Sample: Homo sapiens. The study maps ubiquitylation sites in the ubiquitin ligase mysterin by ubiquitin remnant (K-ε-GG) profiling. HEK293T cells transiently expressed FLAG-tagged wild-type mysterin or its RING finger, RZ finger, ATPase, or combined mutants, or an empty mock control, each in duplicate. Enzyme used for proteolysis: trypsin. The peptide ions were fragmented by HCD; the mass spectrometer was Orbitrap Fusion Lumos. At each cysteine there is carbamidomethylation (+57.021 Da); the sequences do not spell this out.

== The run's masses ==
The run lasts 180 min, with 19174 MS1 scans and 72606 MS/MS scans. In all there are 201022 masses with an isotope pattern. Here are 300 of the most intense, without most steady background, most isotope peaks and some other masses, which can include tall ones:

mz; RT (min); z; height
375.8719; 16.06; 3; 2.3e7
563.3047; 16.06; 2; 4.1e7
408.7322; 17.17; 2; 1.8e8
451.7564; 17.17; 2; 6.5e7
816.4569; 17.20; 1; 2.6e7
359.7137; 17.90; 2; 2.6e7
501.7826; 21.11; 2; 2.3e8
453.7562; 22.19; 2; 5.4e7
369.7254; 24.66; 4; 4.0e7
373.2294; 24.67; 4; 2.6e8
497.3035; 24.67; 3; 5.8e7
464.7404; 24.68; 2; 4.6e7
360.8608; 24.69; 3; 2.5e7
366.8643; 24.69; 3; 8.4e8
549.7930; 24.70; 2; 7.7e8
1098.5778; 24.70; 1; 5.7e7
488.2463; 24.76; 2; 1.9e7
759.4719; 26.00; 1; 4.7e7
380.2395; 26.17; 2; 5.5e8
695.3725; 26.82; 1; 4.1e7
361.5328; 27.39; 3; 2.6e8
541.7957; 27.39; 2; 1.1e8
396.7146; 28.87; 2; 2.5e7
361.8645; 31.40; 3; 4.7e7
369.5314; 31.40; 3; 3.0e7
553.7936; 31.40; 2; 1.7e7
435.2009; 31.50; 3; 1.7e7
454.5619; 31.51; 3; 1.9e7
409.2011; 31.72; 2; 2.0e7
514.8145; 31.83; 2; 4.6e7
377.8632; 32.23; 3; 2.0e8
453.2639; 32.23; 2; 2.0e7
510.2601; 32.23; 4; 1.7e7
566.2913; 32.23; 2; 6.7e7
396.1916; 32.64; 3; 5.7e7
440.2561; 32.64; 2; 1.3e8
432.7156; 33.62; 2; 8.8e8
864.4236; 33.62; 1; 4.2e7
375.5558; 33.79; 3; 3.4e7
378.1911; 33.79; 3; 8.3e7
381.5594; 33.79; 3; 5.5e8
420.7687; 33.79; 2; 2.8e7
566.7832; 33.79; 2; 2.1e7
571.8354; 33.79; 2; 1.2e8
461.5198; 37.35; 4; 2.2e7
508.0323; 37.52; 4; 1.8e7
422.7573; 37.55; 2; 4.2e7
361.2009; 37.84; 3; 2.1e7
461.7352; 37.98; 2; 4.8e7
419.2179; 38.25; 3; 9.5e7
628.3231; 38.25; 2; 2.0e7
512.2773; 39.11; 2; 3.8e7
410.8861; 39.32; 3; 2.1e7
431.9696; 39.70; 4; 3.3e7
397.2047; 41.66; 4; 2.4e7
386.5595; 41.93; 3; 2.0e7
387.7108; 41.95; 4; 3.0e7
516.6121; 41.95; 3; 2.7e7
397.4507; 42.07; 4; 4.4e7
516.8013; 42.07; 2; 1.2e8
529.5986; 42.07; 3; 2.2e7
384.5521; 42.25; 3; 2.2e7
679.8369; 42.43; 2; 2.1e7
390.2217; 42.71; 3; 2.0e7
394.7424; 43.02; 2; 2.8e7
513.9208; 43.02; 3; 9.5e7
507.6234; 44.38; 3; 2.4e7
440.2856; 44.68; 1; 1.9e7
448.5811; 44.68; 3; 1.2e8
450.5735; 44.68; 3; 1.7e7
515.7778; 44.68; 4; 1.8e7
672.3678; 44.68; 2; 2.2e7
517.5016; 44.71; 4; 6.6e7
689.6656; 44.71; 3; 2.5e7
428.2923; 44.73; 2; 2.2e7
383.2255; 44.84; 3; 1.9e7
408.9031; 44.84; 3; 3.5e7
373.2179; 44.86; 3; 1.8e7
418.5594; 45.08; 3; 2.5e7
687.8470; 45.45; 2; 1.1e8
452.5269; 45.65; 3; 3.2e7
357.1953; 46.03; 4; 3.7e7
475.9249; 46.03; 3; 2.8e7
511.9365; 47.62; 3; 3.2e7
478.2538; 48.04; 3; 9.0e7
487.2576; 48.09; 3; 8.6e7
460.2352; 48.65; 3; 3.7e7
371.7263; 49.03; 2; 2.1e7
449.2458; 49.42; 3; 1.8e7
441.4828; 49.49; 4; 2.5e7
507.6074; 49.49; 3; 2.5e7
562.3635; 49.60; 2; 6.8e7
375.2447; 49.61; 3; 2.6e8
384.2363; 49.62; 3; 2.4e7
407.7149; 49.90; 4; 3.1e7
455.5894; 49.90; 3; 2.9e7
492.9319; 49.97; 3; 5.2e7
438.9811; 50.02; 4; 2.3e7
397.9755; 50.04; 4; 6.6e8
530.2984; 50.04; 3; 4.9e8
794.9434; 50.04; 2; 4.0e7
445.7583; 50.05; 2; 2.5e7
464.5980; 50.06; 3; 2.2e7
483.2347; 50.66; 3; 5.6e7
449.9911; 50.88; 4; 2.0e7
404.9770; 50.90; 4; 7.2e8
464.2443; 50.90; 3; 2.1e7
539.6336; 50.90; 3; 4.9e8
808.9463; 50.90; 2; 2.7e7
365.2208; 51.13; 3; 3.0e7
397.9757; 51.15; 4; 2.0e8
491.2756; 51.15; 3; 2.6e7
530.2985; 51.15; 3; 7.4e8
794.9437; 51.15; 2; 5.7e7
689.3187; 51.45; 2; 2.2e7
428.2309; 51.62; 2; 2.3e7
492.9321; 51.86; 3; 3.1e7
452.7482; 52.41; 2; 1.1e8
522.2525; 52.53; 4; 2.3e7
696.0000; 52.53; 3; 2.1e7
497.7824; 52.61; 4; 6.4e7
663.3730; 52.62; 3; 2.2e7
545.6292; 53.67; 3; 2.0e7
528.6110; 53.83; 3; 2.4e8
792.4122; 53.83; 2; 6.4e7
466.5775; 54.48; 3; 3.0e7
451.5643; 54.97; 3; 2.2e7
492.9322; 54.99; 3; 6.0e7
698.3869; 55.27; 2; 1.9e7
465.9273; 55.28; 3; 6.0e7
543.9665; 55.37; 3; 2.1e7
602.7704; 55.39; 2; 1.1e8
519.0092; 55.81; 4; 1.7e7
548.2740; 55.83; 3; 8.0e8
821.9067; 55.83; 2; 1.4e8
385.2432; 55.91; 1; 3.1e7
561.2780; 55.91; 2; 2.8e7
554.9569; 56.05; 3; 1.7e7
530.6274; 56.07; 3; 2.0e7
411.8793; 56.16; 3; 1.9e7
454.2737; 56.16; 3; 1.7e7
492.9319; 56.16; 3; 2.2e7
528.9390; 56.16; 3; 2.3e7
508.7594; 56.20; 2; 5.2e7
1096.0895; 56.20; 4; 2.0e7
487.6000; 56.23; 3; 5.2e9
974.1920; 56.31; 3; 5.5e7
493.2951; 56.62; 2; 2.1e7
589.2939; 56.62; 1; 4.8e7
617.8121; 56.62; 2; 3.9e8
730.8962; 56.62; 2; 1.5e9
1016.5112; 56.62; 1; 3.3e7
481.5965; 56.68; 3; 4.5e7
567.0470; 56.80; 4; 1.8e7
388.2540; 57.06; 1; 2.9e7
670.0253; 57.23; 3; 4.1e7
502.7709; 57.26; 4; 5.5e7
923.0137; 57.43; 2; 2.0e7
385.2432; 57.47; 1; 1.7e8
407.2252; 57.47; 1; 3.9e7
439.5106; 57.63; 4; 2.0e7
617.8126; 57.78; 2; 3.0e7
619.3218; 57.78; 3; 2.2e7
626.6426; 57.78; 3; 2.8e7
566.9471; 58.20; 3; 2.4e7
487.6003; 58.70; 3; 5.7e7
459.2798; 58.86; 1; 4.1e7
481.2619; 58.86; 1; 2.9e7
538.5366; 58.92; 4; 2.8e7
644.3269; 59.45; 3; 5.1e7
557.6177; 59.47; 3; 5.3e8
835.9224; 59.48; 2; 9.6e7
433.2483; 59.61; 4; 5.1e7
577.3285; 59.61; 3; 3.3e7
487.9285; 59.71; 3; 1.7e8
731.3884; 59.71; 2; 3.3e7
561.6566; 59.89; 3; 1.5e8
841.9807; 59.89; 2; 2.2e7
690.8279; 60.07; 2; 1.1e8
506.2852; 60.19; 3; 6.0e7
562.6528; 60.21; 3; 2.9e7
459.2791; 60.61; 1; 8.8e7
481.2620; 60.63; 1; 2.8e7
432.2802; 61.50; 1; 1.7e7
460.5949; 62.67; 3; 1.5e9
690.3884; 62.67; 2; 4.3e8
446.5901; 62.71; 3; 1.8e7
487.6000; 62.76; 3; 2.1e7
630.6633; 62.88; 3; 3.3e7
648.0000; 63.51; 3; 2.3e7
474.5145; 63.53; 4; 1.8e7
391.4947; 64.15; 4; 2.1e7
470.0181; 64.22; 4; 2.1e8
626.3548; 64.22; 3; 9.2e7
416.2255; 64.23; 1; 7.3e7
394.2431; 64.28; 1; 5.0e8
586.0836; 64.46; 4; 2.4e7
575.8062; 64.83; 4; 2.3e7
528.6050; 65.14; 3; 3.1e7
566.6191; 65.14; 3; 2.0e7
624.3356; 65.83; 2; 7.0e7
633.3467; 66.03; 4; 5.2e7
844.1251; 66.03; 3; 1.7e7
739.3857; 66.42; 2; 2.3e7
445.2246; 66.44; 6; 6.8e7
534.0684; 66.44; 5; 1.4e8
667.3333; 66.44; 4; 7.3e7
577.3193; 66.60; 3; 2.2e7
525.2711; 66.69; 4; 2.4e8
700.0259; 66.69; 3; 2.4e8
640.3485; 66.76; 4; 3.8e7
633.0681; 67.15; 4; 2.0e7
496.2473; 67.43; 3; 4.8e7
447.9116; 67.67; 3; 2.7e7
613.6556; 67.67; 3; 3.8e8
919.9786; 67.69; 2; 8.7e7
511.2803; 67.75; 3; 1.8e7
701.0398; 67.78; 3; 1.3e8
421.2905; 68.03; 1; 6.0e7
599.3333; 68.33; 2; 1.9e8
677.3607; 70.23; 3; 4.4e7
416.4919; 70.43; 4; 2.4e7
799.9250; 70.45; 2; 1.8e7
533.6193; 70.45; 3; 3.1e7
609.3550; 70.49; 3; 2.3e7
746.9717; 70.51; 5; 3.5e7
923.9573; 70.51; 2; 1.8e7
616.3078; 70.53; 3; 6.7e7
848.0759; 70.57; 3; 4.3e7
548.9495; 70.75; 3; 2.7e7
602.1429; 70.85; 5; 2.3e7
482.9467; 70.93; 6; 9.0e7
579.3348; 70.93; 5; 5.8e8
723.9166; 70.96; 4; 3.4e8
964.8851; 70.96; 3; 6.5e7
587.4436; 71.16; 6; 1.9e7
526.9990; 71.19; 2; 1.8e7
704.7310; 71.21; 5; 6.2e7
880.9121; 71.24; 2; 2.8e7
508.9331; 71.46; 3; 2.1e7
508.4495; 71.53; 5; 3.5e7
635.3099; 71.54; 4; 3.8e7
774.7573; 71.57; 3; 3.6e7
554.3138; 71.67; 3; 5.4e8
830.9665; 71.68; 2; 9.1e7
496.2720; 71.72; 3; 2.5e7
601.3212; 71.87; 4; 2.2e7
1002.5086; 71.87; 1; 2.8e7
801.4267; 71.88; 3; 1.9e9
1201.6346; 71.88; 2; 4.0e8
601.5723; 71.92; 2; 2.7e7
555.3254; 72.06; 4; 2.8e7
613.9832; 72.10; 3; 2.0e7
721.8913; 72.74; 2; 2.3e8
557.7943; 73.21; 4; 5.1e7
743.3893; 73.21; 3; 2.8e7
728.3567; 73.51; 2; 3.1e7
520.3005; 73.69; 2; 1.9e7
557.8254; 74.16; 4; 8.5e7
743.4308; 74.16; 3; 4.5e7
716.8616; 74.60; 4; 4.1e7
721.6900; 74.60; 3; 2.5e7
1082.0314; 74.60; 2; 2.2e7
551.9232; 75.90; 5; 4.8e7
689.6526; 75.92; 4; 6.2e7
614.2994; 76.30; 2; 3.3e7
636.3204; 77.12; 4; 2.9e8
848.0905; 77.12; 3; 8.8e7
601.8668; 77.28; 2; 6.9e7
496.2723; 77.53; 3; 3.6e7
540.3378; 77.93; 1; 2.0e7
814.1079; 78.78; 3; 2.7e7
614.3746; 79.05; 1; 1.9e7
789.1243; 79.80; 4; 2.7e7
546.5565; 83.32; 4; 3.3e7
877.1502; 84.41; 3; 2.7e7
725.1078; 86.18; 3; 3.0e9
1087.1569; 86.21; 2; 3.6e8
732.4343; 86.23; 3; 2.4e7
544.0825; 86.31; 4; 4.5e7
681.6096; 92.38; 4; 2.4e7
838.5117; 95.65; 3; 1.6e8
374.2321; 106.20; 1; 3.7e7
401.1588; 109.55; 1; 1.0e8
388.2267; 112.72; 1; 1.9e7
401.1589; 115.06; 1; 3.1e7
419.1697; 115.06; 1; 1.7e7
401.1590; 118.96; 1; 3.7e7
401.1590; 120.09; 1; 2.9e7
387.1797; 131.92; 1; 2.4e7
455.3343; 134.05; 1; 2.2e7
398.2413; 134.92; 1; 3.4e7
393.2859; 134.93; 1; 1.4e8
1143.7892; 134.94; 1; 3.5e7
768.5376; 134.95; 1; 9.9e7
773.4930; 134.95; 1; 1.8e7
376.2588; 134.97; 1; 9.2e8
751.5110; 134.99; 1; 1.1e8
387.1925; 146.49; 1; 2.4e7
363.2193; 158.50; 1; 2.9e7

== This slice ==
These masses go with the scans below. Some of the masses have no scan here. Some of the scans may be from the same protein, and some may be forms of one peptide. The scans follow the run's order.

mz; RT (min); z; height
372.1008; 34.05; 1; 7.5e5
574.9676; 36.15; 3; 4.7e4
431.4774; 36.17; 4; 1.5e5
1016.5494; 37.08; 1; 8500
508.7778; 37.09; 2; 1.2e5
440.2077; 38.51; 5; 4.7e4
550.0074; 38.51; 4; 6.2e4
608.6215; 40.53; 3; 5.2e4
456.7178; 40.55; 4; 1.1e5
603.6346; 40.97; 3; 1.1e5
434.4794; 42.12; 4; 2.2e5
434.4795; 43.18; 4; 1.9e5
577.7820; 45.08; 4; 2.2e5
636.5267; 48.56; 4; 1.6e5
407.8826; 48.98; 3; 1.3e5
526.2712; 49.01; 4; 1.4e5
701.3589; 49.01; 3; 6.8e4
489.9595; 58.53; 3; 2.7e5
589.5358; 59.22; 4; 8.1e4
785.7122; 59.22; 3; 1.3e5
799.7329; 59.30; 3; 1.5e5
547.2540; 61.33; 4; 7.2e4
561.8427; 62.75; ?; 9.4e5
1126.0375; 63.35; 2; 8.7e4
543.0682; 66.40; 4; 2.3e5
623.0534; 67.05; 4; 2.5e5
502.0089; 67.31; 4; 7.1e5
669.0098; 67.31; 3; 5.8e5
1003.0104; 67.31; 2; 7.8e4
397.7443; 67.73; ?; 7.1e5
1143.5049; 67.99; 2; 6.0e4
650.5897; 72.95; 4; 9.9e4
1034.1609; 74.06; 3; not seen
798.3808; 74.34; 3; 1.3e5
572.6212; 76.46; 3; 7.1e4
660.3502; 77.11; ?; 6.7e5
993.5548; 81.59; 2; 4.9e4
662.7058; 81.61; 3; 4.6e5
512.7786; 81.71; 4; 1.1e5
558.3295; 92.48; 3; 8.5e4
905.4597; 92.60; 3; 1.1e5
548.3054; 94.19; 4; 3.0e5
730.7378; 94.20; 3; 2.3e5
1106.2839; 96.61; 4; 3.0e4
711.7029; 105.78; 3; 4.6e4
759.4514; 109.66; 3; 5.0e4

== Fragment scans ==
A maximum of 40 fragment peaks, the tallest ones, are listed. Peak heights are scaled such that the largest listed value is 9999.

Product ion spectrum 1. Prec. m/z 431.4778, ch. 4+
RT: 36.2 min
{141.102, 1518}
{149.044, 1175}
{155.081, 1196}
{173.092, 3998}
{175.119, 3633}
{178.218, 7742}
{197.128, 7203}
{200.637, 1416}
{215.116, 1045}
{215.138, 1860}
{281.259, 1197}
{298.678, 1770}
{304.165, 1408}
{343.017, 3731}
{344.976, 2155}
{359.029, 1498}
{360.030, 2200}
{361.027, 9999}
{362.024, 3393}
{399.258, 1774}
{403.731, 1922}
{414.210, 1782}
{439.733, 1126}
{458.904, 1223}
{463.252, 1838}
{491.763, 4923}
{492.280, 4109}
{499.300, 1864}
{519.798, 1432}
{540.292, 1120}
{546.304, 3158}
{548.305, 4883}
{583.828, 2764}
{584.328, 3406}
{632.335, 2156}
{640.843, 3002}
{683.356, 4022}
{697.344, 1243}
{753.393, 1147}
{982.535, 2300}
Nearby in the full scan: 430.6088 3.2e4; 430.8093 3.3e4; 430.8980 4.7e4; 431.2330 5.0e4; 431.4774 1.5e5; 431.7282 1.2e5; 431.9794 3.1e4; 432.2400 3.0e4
Peptide call: EIAENALGK[GG]HK[GG]ER
Reliability: 90%
Other candidates: -
Peak labels:
491.763,y6(2+)
548.305,y7(2+)
683.356,y4
175.119,y1
584.328,y8(2+) isotope
546.304,y3
640.843,y9(2+)
583.828,y8(2+)
982.535,y6
632.335,y9-NH3(2+)
215.138,a2
463.252,y5(2+)
304.165,y2

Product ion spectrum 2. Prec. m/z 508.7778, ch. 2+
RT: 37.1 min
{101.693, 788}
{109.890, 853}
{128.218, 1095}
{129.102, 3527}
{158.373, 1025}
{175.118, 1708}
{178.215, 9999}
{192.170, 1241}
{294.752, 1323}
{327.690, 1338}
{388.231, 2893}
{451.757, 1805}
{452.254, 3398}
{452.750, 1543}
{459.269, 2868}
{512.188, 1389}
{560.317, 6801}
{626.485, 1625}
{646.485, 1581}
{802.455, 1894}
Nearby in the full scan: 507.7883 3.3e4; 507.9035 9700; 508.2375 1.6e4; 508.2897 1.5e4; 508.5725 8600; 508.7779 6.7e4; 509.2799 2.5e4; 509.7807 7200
Peptide call: [Acetyl]-ATK[GG]TAGVGR
Reliability: 99%
Other candidates: -
Peak labels:
560.317,y6
452.254,y8(2+)
388.231,y4
459.269,y5
802.455,y7
175.118,y1

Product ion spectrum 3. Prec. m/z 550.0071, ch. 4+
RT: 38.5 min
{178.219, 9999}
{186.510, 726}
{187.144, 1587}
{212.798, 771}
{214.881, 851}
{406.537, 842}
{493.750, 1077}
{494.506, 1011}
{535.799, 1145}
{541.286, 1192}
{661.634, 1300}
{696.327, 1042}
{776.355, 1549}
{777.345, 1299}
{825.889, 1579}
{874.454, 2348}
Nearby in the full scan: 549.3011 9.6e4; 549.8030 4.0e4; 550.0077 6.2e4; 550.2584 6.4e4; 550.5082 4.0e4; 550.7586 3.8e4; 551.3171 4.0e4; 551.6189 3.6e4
Peptide call: LTSNMVCK[GG]HCEHQSPVR
Reliability: 90%
Other candidates: -
Peak labels:
187.144,a2
825.889,y12(2+)
776.355,y11(2+)
661.634,y15(3+)
696.327,y10(2+)

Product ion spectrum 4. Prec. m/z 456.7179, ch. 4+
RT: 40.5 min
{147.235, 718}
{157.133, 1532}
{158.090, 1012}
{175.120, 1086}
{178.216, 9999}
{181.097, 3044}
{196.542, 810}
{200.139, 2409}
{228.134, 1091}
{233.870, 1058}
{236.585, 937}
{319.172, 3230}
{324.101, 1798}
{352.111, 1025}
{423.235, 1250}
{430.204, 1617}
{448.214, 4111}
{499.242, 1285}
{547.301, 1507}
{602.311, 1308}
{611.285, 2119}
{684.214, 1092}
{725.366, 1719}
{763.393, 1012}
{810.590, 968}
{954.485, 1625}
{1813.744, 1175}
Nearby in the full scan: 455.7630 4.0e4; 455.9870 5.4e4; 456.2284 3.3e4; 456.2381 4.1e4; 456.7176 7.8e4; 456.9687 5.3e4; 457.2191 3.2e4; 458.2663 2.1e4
Peptide call: YCPSGK[GG]HVAYVEGSR
Reliability: 90%
Other candidates: -
Peak labels:
448.214,y4
319.172,y3
324.101,b2
430.204,y4-H2O
175.120,y1
158.090,y1-NH3

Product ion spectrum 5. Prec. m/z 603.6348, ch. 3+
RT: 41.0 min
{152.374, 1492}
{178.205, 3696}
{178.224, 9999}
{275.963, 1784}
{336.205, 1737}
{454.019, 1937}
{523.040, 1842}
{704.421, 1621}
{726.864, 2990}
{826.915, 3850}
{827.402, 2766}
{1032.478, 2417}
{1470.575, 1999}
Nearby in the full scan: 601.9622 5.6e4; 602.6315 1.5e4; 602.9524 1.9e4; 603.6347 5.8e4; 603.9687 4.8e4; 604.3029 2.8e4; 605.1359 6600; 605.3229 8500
Peptide call: GVEAVAIHGGK[GG]DQEER
Reliability: 60%
Other candidates: -
Peak labels:
826.915,y14(2+)
726.864,y12(2+)
1032.478,y8

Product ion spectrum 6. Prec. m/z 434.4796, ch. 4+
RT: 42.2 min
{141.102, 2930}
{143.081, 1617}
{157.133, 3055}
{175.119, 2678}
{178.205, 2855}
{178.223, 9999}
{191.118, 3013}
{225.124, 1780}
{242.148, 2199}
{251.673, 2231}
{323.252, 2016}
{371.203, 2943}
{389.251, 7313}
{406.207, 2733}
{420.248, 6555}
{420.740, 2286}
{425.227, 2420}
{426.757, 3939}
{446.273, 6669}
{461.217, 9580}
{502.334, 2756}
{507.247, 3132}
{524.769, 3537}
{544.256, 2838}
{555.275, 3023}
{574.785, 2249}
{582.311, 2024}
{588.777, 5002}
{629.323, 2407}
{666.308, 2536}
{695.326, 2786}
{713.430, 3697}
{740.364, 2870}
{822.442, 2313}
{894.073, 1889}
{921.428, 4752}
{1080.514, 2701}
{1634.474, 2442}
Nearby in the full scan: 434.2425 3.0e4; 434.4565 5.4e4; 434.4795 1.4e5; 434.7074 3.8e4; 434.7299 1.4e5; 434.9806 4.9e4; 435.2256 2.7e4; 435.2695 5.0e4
Peptide call: RVDFCKDPSAIGKK[GG]
Reliability: 50%
Other candidates: RVDFCKDPSAIGK[GG]K (prob. 40%)
The site of the modification is ambiguous.
Peak labels (top candidate):
461.217,b7(2+)
389.251,y2
446.273,y3
588.777,b10(2+)
921.428,b7
371.203,b3
740.364,y12(2+)
544.256,b9-H2O(2+)
242.148,int. AIG

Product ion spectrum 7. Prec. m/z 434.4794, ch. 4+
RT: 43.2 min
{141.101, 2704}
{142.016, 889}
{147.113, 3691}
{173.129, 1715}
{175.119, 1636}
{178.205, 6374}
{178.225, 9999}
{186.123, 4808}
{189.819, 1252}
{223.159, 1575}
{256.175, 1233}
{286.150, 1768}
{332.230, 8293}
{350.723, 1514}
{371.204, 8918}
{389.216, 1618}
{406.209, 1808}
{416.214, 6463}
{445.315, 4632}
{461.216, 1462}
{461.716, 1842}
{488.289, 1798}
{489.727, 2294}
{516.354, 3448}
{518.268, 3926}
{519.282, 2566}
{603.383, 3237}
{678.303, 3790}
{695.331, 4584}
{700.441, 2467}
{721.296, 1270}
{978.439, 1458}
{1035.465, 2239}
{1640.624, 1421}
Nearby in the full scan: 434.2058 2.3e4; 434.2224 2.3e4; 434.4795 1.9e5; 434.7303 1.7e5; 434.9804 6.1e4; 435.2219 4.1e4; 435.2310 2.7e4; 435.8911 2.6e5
Peptide call: RVDFCK[GG]DPSAIGKK
Reliability: 99%
Other candidates: -
Peak labels:
371.204,b3
332.230,y3
186.123,int. GK
445.315,y4
518.268,b4
678.303,b5
147.113,y1
516.354,y5
603.383,y6
700.441,y7
1035.465,b7
223.159,y4(2+)
350.723,y7(2+)
256.175,b2

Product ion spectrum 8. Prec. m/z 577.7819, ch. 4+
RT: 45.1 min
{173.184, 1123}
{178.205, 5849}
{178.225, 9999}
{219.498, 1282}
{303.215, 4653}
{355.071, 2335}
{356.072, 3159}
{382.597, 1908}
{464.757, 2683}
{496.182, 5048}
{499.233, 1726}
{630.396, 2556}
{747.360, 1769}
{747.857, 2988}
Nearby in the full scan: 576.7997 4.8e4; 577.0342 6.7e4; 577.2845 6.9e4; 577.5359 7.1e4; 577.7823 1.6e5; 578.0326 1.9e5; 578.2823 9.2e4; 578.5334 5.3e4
Peptide call: HDQDPGYMHHK[GG]FAIVDKR
Reliability: 60%
Other candidates: -
Peak labels:
496.182,b4
303.215,y2
630.396,y5

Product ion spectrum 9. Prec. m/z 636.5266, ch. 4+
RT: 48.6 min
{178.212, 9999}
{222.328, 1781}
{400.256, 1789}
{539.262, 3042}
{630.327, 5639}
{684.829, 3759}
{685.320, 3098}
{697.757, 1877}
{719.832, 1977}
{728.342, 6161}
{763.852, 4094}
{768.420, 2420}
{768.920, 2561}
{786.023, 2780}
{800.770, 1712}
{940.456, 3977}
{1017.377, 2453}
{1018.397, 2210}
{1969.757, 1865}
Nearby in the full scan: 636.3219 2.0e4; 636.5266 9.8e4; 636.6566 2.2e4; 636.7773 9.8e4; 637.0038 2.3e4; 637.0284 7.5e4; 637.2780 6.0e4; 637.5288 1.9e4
Peptide call: GMGGHGYGGAGDASSGFHGGHFVHMR
Reliability: 60%
Other candidates: -
Peak labels:
728.342,y13(2+)
763.852,y14(2+)
940.456,y8
684.829,y12(2+)
539.262,y9(2+)
1017.377,b12
719.832,y13-NH3(2+)

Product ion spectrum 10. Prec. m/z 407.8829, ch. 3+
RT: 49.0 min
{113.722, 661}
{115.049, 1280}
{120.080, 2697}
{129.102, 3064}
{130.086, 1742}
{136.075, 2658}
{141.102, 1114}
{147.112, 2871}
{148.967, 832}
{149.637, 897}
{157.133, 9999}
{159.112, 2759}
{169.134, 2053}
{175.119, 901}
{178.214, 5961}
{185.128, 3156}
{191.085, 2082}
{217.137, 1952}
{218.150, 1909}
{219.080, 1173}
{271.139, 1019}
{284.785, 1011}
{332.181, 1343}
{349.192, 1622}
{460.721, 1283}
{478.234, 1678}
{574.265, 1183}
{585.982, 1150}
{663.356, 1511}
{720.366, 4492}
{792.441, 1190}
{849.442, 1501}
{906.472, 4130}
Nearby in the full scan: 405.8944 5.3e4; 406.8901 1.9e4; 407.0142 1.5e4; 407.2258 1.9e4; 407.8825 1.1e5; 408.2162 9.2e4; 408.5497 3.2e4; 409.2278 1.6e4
Peptide call: ALMSVK[GG]EMAK
Reliability: 99%
Other candidates: -
Peak labels:
157.133,a2
720.366,y5
906.472,y7
185.128,b2
129.102,y1-H2O
147.112,y1
191.085,int. MS-CO
218.150,y2
130.086,y1-NH3
478.234,y4
349.192,y3
574.265,int. K[GG]EMA
219.080,int. MS

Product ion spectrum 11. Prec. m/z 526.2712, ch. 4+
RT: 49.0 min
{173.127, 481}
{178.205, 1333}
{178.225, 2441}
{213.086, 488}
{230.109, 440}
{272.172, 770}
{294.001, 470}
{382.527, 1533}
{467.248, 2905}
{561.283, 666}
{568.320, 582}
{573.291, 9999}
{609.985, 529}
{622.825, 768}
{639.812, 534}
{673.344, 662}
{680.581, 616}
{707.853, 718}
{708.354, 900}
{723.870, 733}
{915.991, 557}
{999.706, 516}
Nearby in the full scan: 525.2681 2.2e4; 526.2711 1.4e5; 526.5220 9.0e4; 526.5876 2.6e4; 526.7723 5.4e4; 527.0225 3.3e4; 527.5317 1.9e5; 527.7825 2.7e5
Peptide call: AAEAK[GG]ATTVPDFQETRPR
Reliability: 90%
Other candidates: -
Peak labels:
573.291,y9(2+)
467.248,y7(2+)
382.527,y9(3+)
272.172,y2
622.825,y10(2+)
723.870,y12(2+)
673.344,y11(2+)
915.991,y15(2+)
213.086,int. PD

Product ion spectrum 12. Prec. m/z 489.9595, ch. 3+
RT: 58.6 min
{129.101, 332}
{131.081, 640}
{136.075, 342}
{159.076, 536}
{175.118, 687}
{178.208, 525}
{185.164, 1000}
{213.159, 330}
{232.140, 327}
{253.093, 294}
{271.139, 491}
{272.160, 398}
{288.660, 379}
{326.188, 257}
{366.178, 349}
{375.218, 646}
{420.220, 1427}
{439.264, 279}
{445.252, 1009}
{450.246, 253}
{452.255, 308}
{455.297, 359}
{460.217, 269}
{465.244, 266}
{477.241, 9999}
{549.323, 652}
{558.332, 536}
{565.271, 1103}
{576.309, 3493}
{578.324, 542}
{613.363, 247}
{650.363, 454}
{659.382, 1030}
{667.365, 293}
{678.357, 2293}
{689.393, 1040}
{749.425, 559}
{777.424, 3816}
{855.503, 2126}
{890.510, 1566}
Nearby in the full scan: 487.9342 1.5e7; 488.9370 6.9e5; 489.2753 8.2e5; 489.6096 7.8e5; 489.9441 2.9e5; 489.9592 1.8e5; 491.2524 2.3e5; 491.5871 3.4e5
Peptide call: SALVK[GG]PVTINVGR
Reliability: 99%
Other candidates: -
Peak labels:
855.503,y8
659.382,y6
445.252,y4
175.118,y1
549.323,y9(2+)
131.081,a2
558.332,y5
159.076,b2
272.160,b3
232.140,y2
613.363,b5

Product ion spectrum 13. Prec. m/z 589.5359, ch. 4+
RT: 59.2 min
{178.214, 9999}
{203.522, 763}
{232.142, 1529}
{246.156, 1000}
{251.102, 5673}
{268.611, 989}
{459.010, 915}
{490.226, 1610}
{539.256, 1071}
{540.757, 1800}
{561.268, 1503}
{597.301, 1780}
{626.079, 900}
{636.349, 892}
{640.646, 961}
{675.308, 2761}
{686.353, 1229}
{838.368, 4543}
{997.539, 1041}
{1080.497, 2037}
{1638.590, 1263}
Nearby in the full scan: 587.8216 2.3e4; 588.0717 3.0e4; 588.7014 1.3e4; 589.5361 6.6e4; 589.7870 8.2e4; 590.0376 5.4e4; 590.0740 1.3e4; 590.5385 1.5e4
Peptide call: DYQDNKADVILK[GG]YNADEAR
Reliability: 90%
Other candidates: -
Peak labels:
251.102,a2
838.368,y7
675.308,y6
1080.497,y8
540.757,y8(2+)
597.301,y9(2+)
490.226,y4
561.268,y5
246.156,y2

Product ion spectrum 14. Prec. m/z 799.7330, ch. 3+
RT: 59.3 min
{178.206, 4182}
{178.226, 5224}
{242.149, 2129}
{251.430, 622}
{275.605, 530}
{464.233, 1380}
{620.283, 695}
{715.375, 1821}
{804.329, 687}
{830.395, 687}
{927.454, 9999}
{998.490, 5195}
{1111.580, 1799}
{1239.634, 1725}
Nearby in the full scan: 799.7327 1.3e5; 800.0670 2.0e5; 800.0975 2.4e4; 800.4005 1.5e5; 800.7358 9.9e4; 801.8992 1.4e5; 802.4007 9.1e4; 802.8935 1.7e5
Peptide call: IQQESGCK[GG]IQIAPDSGGLPER
Reliability: 90%
Other candidates: -
Peak labels:
927.454,y9
998.490,y10
242.149,b2
715.375,y7
1111.580,y11
1239.634,y12
464.233,y9(2+)
830.395,y8

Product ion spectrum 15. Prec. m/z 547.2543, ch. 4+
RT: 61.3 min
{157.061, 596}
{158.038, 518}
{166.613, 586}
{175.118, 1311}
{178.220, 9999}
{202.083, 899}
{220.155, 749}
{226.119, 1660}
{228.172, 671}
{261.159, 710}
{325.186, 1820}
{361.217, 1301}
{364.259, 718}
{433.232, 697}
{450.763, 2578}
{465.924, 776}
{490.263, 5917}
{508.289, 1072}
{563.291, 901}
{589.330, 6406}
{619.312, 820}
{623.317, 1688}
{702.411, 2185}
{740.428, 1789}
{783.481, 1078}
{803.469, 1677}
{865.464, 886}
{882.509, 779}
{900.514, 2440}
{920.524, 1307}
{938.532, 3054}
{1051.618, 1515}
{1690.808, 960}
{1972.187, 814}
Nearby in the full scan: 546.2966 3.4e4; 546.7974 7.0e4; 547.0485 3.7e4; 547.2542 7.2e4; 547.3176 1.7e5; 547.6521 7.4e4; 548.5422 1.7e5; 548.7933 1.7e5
Peptide call: SNAYHFPDEPYK[GG]DGYIR
Reliability: 90%
Other candidates: -
Peak labels:
623.317,y5
175.118,y1
508.289,y4
563.291,y8(2+)
202.083,b2
865.464,y6
433.232,y6(2+)

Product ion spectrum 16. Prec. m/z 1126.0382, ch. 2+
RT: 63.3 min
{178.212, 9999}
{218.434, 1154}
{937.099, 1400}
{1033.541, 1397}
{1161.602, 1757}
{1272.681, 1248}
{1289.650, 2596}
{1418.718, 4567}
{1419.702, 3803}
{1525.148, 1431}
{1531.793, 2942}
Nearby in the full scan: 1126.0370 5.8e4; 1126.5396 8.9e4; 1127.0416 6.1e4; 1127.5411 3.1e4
Peptide call: TSEESWIEQQMLEDKK[GG]R
Reliability: 45%
Other candidates: TSEESWIEQQMLEDK[GG]KR (prob. 45%)
The site of the modification is ambiguous.
Peak labels (top candidate):
1418.718,y10
1531.793,y11
1289.650,y9
1161.602,y8
1033.541,y7

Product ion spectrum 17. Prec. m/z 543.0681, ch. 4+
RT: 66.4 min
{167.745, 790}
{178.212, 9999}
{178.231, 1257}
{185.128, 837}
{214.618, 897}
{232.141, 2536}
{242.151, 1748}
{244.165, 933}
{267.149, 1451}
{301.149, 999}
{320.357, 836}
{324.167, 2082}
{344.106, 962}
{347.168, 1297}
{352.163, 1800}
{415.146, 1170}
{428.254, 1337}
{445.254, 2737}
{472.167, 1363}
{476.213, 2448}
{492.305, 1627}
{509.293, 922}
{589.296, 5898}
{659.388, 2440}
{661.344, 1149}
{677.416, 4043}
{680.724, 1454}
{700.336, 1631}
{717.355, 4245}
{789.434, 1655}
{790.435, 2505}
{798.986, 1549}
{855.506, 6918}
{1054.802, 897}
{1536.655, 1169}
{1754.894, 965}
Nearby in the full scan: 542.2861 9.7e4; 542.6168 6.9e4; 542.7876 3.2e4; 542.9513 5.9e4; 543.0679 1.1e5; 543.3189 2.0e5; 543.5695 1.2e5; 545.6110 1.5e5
Compared with scan 12, this peptide measures about 701.39 Da heavier. Recurring here: scan 12's y2, y4, y6 and y8.
Peptide call: IQNFAK[GG]SALVKPVTINVGR
Reliability: 90%
Other candidates: -
Peak labels:
855.506,y8
677.416,y13(2+)
445.254,y4
232.141,y2
659.388,y6
242.151,b2
492.305,y9(2+)
428.254,y8(2+)
214.618,y4-NH3(2+)

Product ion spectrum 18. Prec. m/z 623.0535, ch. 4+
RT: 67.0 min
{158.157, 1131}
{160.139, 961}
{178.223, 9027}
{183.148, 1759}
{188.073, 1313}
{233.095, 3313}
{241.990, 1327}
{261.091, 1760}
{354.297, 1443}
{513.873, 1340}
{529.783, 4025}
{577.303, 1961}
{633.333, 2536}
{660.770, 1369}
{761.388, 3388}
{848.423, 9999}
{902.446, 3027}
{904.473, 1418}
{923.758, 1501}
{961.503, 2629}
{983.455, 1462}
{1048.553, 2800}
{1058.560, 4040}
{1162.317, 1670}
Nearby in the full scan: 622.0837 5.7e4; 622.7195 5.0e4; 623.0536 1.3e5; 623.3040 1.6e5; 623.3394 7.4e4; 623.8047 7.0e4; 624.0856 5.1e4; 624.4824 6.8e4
Peptide call: MEGLECHVFIGGTPLSQDK[GG]TR
Reliability: 90%
Other candidates: -
Peak labels:
848.423,y6
1058.560,y8
529.783,y8(2+)
761.388,y5
233.095,a2
961.503,y7
633.333,y4
261.091,b2

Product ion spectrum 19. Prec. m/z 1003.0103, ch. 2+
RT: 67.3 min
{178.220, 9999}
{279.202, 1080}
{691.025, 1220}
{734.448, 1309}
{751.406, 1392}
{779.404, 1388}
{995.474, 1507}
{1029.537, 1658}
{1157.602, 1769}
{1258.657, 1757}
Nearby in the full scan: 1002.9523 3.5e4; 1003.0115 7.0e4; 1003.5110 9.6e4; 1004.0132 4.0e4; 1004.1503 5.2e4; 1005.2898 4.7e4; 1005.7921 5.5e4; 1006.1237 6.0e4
Peptide call: VFEEK[GG]TQHLQELFSR
Reliability: 90%
Other candidates: -
Peak labels:
1157.602,y9
1258.657,y10
1029.537,y8
779.404,y6

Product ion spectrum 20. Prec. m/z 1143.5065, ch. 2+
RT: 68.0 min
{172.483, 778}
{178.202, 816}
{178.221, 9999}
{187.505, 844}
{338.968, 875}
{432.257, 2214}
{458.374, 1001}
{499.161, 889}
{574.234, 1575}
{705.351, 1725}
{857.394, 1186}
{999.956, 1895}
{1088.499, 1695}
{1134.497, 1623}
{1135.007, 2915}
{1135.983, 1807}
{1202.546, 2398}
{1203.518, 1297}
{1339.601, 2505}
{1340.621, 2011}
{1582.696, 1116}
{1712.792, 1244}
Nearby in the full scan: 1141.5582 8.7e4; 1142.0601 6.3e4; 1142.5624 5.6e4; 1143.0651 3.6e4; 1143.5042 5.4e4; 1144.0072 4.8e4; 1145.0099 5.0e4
Peptide call: [Acetyl]-MDWVMK[GG]HNGPNDASDGTVR
Reliability: 90%
Other candidates: -
Peak labels:
1135.007,prec-H2O(2+) isotope
1339.601,y13
1202.546,y12
432.257,y4
705.351,y7
1088.499,y11
1134.497,prec-H2O(2+)
574.234,b4
1712.792,y15

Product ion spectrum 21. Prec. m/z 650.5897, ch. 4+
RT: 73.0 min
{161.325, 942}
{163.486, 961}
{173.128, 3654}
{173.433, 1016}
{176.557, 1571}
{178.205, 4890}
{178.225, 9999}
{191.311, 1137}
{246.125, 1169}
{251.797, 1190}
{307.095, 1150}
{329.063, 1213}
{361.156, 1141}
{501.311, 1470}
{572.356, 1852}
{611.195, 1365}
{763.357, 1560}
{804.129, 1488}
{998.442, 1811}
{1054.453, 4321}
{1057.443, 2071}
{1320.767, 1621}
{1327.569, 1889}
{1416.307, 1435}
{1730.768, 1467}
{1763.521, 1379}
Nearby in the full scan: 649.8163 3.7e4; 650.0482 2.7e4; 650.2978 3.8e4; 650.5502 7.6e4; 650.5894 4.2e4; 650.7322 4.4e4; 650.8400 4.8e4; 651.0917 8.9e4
Peptide call: DVYDKVDYLSSLGK[GG]TQTAVVQR
Reliability: 55%
Other candidates: -
Peak labels:
572.356,y5
998.442,b8
501.311,y4

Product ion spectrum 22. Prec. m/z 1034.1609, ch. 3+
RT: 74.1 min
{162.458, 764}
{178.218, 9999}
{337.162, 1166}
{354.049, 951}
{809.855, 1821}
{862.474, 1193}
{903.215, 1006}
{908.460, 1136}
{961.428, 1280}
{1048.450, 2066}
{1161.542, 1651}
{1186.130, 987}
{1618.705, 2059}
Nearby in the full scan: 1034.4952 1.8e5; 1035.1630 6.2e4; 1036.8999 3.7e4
Peptide call: AQHLADILSSK[GG]GFPAECISGNMNQNQR
Reliability: 60%
Other candidates: -
Peak labels:
1048.450,y9
1618.705,y14
809.855,y14(2+)
1161.542,y10
961.428,y8
862.474,b8
337.162,b3

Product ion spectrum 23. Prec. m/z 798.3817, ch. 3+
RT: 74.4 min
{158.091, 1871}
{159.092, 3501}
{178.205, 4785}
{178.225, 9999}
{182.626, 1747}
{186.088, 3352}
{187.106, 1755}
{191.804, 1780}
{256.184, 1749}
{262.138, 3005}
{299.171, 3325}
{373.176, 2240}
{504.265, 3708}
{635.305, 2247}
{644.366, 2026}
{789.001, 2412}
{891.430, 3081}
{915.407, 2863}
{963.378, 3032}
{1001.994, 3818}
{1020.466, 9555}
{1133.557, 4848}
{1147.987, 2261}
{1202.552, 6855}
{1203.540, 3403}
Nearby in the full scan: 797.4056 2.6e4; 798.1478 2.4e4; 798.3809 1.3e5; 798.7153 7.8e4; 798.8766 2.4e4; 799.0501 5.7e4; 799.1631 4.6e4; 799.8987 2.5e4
Peptide call: NAIK[GG]TSEESWIEQQMLEDK
Reliability: 99%
Other candidates: -
Peak labels:
1020.466,y8
1133.557,y9
1001.994,b16(2+)
504.265,y4
159.092,immonium W
186.088,b2
299.171,b3
891.430,y7
262.138,y2
635.305,y5
373.176,y3-H2O
158.091,a2

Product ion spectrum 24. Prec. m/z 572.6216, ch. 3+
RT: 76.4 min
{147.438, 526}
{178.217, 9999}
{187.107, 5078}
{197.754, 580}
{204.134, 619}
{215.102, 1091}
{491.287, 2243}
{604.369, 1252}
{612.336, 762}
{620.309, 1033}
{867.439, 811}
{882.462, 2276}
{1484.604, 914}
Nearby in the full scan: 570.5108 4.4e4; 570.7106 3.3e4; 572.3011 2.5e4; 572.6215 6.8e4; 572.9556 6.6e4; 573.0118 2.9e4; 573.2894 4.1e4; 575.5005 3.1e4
Peptide call: DVYDK[GG]VDYLSSLGK
Reliability: 90%
Other candidates: -
Peak labels:
187.107,a2
882.462,y8
491.287,y5
604.369,y6
215.102,b2
620.309,int. VYDK[GG]
612.336,y10(2+)
204.134,y2

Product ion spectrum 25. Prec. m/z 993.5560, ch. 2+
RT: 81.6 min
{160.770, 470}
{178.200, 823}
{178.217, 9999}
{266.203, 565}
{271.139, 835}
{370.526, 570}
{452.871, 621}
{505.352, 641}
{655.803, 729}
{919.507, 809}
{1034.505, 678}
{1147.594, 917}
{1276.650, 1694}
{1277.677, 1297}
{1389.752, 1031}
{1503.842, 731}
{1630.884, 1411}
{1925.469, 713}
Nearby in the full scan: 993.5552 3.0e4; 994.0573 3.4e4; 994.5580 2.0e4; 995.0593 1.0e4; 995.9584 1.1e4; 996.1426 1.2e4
Peptide call: IK[GG]QLIELDYLNPGSIR
Reliability: 90%
Other candidates: -
Peak labels:
1276.650,y11
1630.884,y14
1389.752,y12
1147.594,y10
919.507,y8

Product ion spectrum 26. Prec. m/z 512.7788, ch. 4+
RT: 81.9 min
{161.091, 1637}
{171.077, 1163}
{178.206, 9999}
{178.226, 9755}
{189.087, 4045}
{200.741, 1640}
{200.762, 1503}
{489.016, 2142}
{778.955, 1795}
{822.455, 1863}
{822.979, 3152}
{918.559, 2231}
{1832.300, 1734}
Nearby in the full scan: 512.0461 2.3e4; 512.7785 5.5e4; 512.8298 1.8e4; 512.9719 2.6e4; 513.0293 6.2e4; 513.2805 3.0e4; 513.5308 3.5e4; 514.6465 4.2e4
Peptide call: STSESFIQHIVSLVHHVK
Reliability: 60%
Other candidates: -
Peak labels:
189.087,b2
918.559,y8
778.955,y13(2+)
161.091,a2
171.077,b2-H2O

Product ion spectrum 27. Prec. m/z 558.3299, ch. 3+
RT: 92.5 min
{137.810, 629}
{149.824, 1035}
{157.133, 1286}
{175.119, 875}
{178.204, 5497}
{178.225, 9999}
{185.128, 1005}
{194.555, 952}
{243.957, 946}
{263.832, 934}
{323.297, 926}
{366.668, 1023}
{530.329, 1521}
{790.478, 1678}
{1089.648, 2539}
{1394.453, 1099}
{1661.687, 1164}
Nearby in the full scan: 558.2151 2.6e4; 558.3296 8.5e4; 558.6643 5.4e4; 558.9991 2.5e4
Peptide call: IATANLGK[GG]FLELLR
Reliability: 90%
Other candidates: -
Peak labels:
1089.648,y8
790.478,y6
530.329,y4
157.133,a2
185.128,b2
175.119,y1

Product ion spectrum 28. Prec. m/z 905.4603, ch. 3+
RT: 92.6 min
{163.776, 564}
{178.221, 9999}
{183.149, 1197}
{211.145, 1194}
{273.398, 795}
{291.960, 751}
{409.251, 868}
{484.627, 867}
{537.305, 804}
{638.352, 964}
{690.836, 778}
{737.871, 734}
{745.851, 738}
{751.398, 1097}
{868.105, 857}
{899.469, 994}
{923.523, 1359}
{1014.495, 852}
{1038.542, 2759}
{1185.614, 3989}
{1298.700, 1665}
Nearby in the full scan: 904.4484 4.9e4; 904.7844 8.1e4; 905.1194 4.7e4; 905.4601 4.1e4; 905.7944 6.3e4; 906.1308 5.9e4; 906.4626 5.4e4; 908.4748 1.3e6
Peptide call: LPLSTTSNEACK[GG]LFDATLTQYVK
Reliability: 90%
Other candidates: -
Peak labels:
1185.614,y10
1038.542,y9
1298.700,y11
923.523,y8
183.149,a2
211.145,b2
899.469,prec-H2O(3+)
638.352,y5
409.251,y3
1014.495,b10
537.305,y4

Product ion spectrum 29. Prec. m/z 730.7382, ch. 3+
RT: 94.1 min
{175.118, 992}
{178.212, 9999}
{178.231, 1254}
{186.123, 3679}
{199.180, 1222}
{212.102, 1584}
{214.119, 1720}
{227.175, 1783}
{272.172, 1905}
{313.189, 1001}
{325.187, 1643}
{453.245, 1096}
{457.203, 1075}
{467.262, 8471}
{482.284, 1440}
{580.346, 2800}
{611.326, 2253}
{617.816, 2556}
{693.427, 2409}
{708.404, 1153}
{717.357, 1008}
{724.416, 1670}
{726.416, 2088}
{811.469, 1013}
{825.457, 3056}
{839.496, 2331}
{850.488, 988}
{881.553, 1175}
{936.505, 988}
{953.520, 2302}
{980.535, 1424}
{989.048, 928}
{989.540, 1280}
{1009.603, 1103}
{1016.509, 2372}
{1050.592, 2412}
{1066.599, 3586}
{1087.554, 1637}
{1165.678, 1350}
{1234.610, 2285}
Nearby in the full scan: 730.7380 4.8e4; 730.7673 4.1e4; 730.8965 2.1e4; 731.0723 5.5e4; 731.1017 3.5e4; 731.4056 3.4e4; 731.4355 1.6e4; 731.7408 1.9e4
Peptide call: NVQDIK[GG]NVVLQTLEGHLR
Reliability: 99%
Other candidates: -
Peak labels:
186.123,a2
1066.599,y9
825.457,y7
953.520,y8
611.326,y5
214.119,b2
724.416,y6
482.284,y4
980.535,y16-NH3(2+)
1165.678,y10
457.203,b4
313.189,int. NVV
175.118,y1
989.048,y16(2+)

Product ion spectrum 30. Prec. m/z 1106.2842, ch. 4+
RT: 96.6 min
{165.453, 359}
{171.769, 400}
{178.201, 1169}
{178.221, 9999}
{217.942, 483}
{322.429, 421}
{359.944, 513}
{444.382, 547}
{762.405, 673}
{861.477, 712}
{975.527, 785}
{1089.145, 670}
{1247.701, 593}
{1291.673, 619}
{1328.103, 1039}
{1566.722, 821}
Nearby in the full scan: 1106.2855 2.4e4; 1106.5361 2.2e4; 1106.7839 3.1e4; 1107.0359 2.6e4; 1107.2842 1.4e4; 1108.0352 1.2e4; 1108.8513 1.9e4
Peptide call: QFNKPLFSASGLPTMFPMTDCCFSPDDK[GG]LIVTGTSIQR with an M+1 precursor
Reliability: 40%
Other candidates: QFNK[GG]PLFSASGLPTMFPMTDCCFSPDDKLIVTGTSIQR with an M+1 precursor (prob. 15%)
The site of the modification is ambiguous.
Peak labels (top candidate):
1328.103,y22(2+)
861.477,y8
762.405,y7

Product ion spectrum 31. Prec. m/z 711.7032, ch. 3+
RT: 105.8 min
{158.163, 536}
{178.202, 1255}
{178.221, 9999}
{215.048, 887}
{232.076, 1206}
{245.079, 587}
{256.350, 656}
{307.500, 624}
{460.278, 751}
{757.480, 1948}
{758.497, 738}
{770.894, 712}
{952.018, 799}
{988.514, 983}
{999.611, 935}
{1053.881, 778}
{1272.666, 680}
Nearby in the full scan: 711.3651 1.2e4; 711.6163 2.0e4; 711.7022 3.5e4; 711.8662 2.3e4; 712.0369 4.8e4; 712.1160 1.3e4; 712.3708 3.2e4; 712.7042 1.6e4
Peptide call: ACDESVLMDLK[GG]ALLLEAK
Reliability: 60%
Other candidates: -
Peak labels:
757.480,y7
232.076,b2
999.611,y8
460.278,y4

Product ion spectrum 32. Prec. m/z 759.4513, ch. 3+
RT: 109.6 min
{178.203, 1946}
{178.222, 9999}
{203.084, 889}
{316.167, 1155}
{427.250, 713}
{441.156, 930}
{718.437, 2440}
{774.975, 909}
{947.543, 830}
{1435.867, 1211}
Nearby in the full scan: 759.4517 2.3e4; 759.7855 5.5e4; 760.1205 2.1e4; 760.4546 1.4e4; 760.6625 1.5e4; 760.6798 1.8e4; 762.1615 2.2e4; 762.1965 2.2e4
Peptide call: MALVLEALPQIAAK[GG]IAAPLTK
Reliability: 45%
Other candidates: MALVLEALPQIAAKIAAPLTK[GG] (prob. 15%)
The site of the modification is ambiguous.
Peak labels (top candidate):
718.437,y13(2+)
1435.867,y13
316.167,b3
774.975,y14(2+)
203.084,b2

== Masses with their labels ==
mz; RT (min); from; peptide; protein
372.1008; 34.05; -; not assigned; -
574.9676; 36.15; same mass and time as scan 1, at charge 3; EIAENALGK[GG]HK[GG]ER; HNRNPH3
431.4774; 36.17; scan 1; EIAENALGK[GG]HK[GG]ER; HNRNPH3
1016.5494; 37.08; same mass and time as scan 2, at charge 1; [Acetyl]-ATK[GG]TAGVGR; TMEM214
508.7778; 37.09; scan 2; [Acetyl]-ATK[GG]TAGVGR; TMEM214
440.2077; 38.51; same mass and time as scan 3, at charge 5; LTSNMVCK[GG]HCEHQSPVR; USP30
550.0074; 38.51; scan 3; LTSNMVCK[GG]HCEHQSPVR; USP30
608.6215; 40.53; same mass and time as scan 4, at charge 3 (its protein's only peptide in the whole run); YCPSGK[GG]HVAYVEGSR; VRK3 (rests on one peptide)
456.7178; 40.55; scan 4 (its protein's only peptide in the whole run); YCPSGK[GG]HVAYVEGSR; VRK3 (rests on one peptide)
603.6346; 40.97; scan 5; GVEAVAIHGGK[GG]DQEER (uncertain); DDX41, if the peptide is right
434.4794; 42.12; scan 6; RVDFCKDPSAIGKK[GG] (site uncertain); CASP6
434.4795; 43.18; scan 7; RVDFCK[GG]DPSAIGKK; CASP6
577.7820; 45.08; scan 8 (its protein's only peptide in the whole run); HDQDPGYMHHK[GG]FAIVDKR (uncertain); PLD6, if the peptide is right (rests on one peptide)
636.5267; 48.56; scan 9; GMGGHGYGGAGDASSGFHGGHFVHMR (uncertain); HNRNPH3, if the peptide is right
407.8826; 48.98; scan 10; ALMSVK[GG]EMAK; DDX41
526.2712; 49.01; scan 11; AAEAK[GG]ATTVPDFQETRPR; SH3GLB2
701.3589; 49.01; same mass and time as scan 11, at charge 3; AAEAK[GG]ATTVPDFQETRPR; SH3GLB2
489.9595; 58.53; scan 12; SALVK[GG]PVTINVGR; DDX41
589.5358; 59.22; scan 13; DYQDNKADVILK[GG]YNADEAR; EIF1AX (or a close relative)
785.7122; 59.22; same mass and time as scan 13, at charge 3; DYQDNKADVILK[GG]YNADEAR; EIF1AX (or a close relative)
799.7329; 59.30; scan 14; IQQESGCK[GG]IQIAPDSGGLPER; FUBP1
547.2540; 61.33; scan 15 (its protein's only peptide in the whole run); SNAYHFPDEPYK[GG]DGYIR; UFSP2 (rests on one peptide)
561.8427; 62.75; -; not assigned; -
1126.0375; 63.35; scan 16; TSEESWIEQQMLEDKK[GG]R (site uncertain); OTUD5
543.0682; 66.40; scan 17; IQNFAK[GG]SALVKPVTINVGR; DDX41
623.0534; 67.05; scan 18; MEGLECHVFIGGTPLSQDK[GG]TR; DDX20
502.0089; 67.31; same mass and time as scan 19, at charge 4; VFEEK[GG]TQHLQELFSR; DDX20
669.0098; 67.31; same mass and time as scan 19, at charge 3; VFEEK[GG]TQHLQELFSR; DDX20
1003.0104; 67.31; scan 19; VFEEK[GG]TQHLQELFSR; DDX20
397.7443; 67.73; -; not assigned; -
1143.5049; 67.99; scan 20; [Acetyl]-MDWVMK[GG]HNGPNDASDGTVR; HNRNPH3
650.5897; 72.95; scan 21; DVYDKVDYLSSLGK[GG]TQTAVVQR (uncertain); FLOT2, if the peptide is right
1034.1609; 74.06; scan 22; AQHLADILSSK[GG]GFPAECISGNMNQNQR (uncertain); DDX20, if the peptide is right
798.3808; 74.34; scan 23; NAIK[GG]TSEESWIEQQMLEDK; OTUD5
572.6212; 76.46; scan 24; DVYDK[GG]VDYLSSLGK; FLOT2
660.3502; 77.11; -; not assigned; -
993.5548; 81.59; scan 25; IK[GG]QLIELDYLNPGSIR; DDX20
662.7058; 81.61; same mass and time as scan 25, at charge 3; IK[GG]QLIELDYLNPGSIR; DDX20
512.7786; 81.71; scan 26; STSESFIQHIVSLVHHVK (uncertain); BCLAF1, if the peptide is right
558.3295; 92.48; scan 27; IATANLGK[GG]FLELLR; TMEM214
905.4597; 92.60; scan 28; LPLSTTSNEACK[GG]LFDATLTQYVK; TTC38
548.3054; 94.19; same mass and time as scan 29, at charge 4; NVQDIK[GG]NVVLQTLEGHLR; FLOT2
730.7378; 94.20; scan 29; NVQDIK[GG]NVVLQTLEGHLR; FLOT2
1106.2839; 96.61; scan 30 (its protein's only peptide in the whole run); QFNKPLFSASGLPTMFPMTDCCFSPDDK[GG]LIVTGTSIQR with an M+1 precursor (only a guess); WDR70, if the peptide is right (rests on one peptide)
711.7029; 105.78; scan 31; ACDESVLMDLK[GG]ALLLEAK (uncertain); DDX41, if the peptide is right
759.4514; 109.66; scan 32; MALVLEALPQIAAK[GG]IAAPLTK (only a guess); FLOT2, if the peptide is right

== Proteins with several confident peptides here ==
- Scans 1 and 20: 2 peptides of Heterogeneous nuclear ribonucleoprotein H3 (HNRNPH3, P31942). These scans cover residues 1-19 and 68-80 of its 346 residues. Scan 9 may belong here too.
- Scans 2 and 27: 2 peptides of Transmembrane protein 214 (TMEM214, Q6NUQ4). These scans cover residues 2-10 and 233-246 of its 689 residues.
- Scans 10, 12 and 17: 3 peptides of Probable ATP-dependent RNA helicase DDX41 (DDX41, Q9UJV9). These scans cover residues 125-134 and 382-400 of its 622 residues. Scans 5 and 31 may belong here too.
- Scans 16 and 23: 2 peptides of OTU domain-containing protein 5 (OTUD5, Q96G74). These scans cover residues 367-387 of its 571 residues.
- Scans 18, 19 and 25: 3 peptides of Probable ATP-dependent RNA helicase DDX20 (DDX20, Q9UHI6). These scans cover residues 157-177, 191-206 and 292-306 of its 824 residues. Scan 22 may belong here too.
- Scans 24 and 29: 2 peptides of Flotillin-2 (FLOT2, Q14254). These scans cover residues 95-112 and 156-169 of its 428 residues. Scans 21 and 32 may belong here too.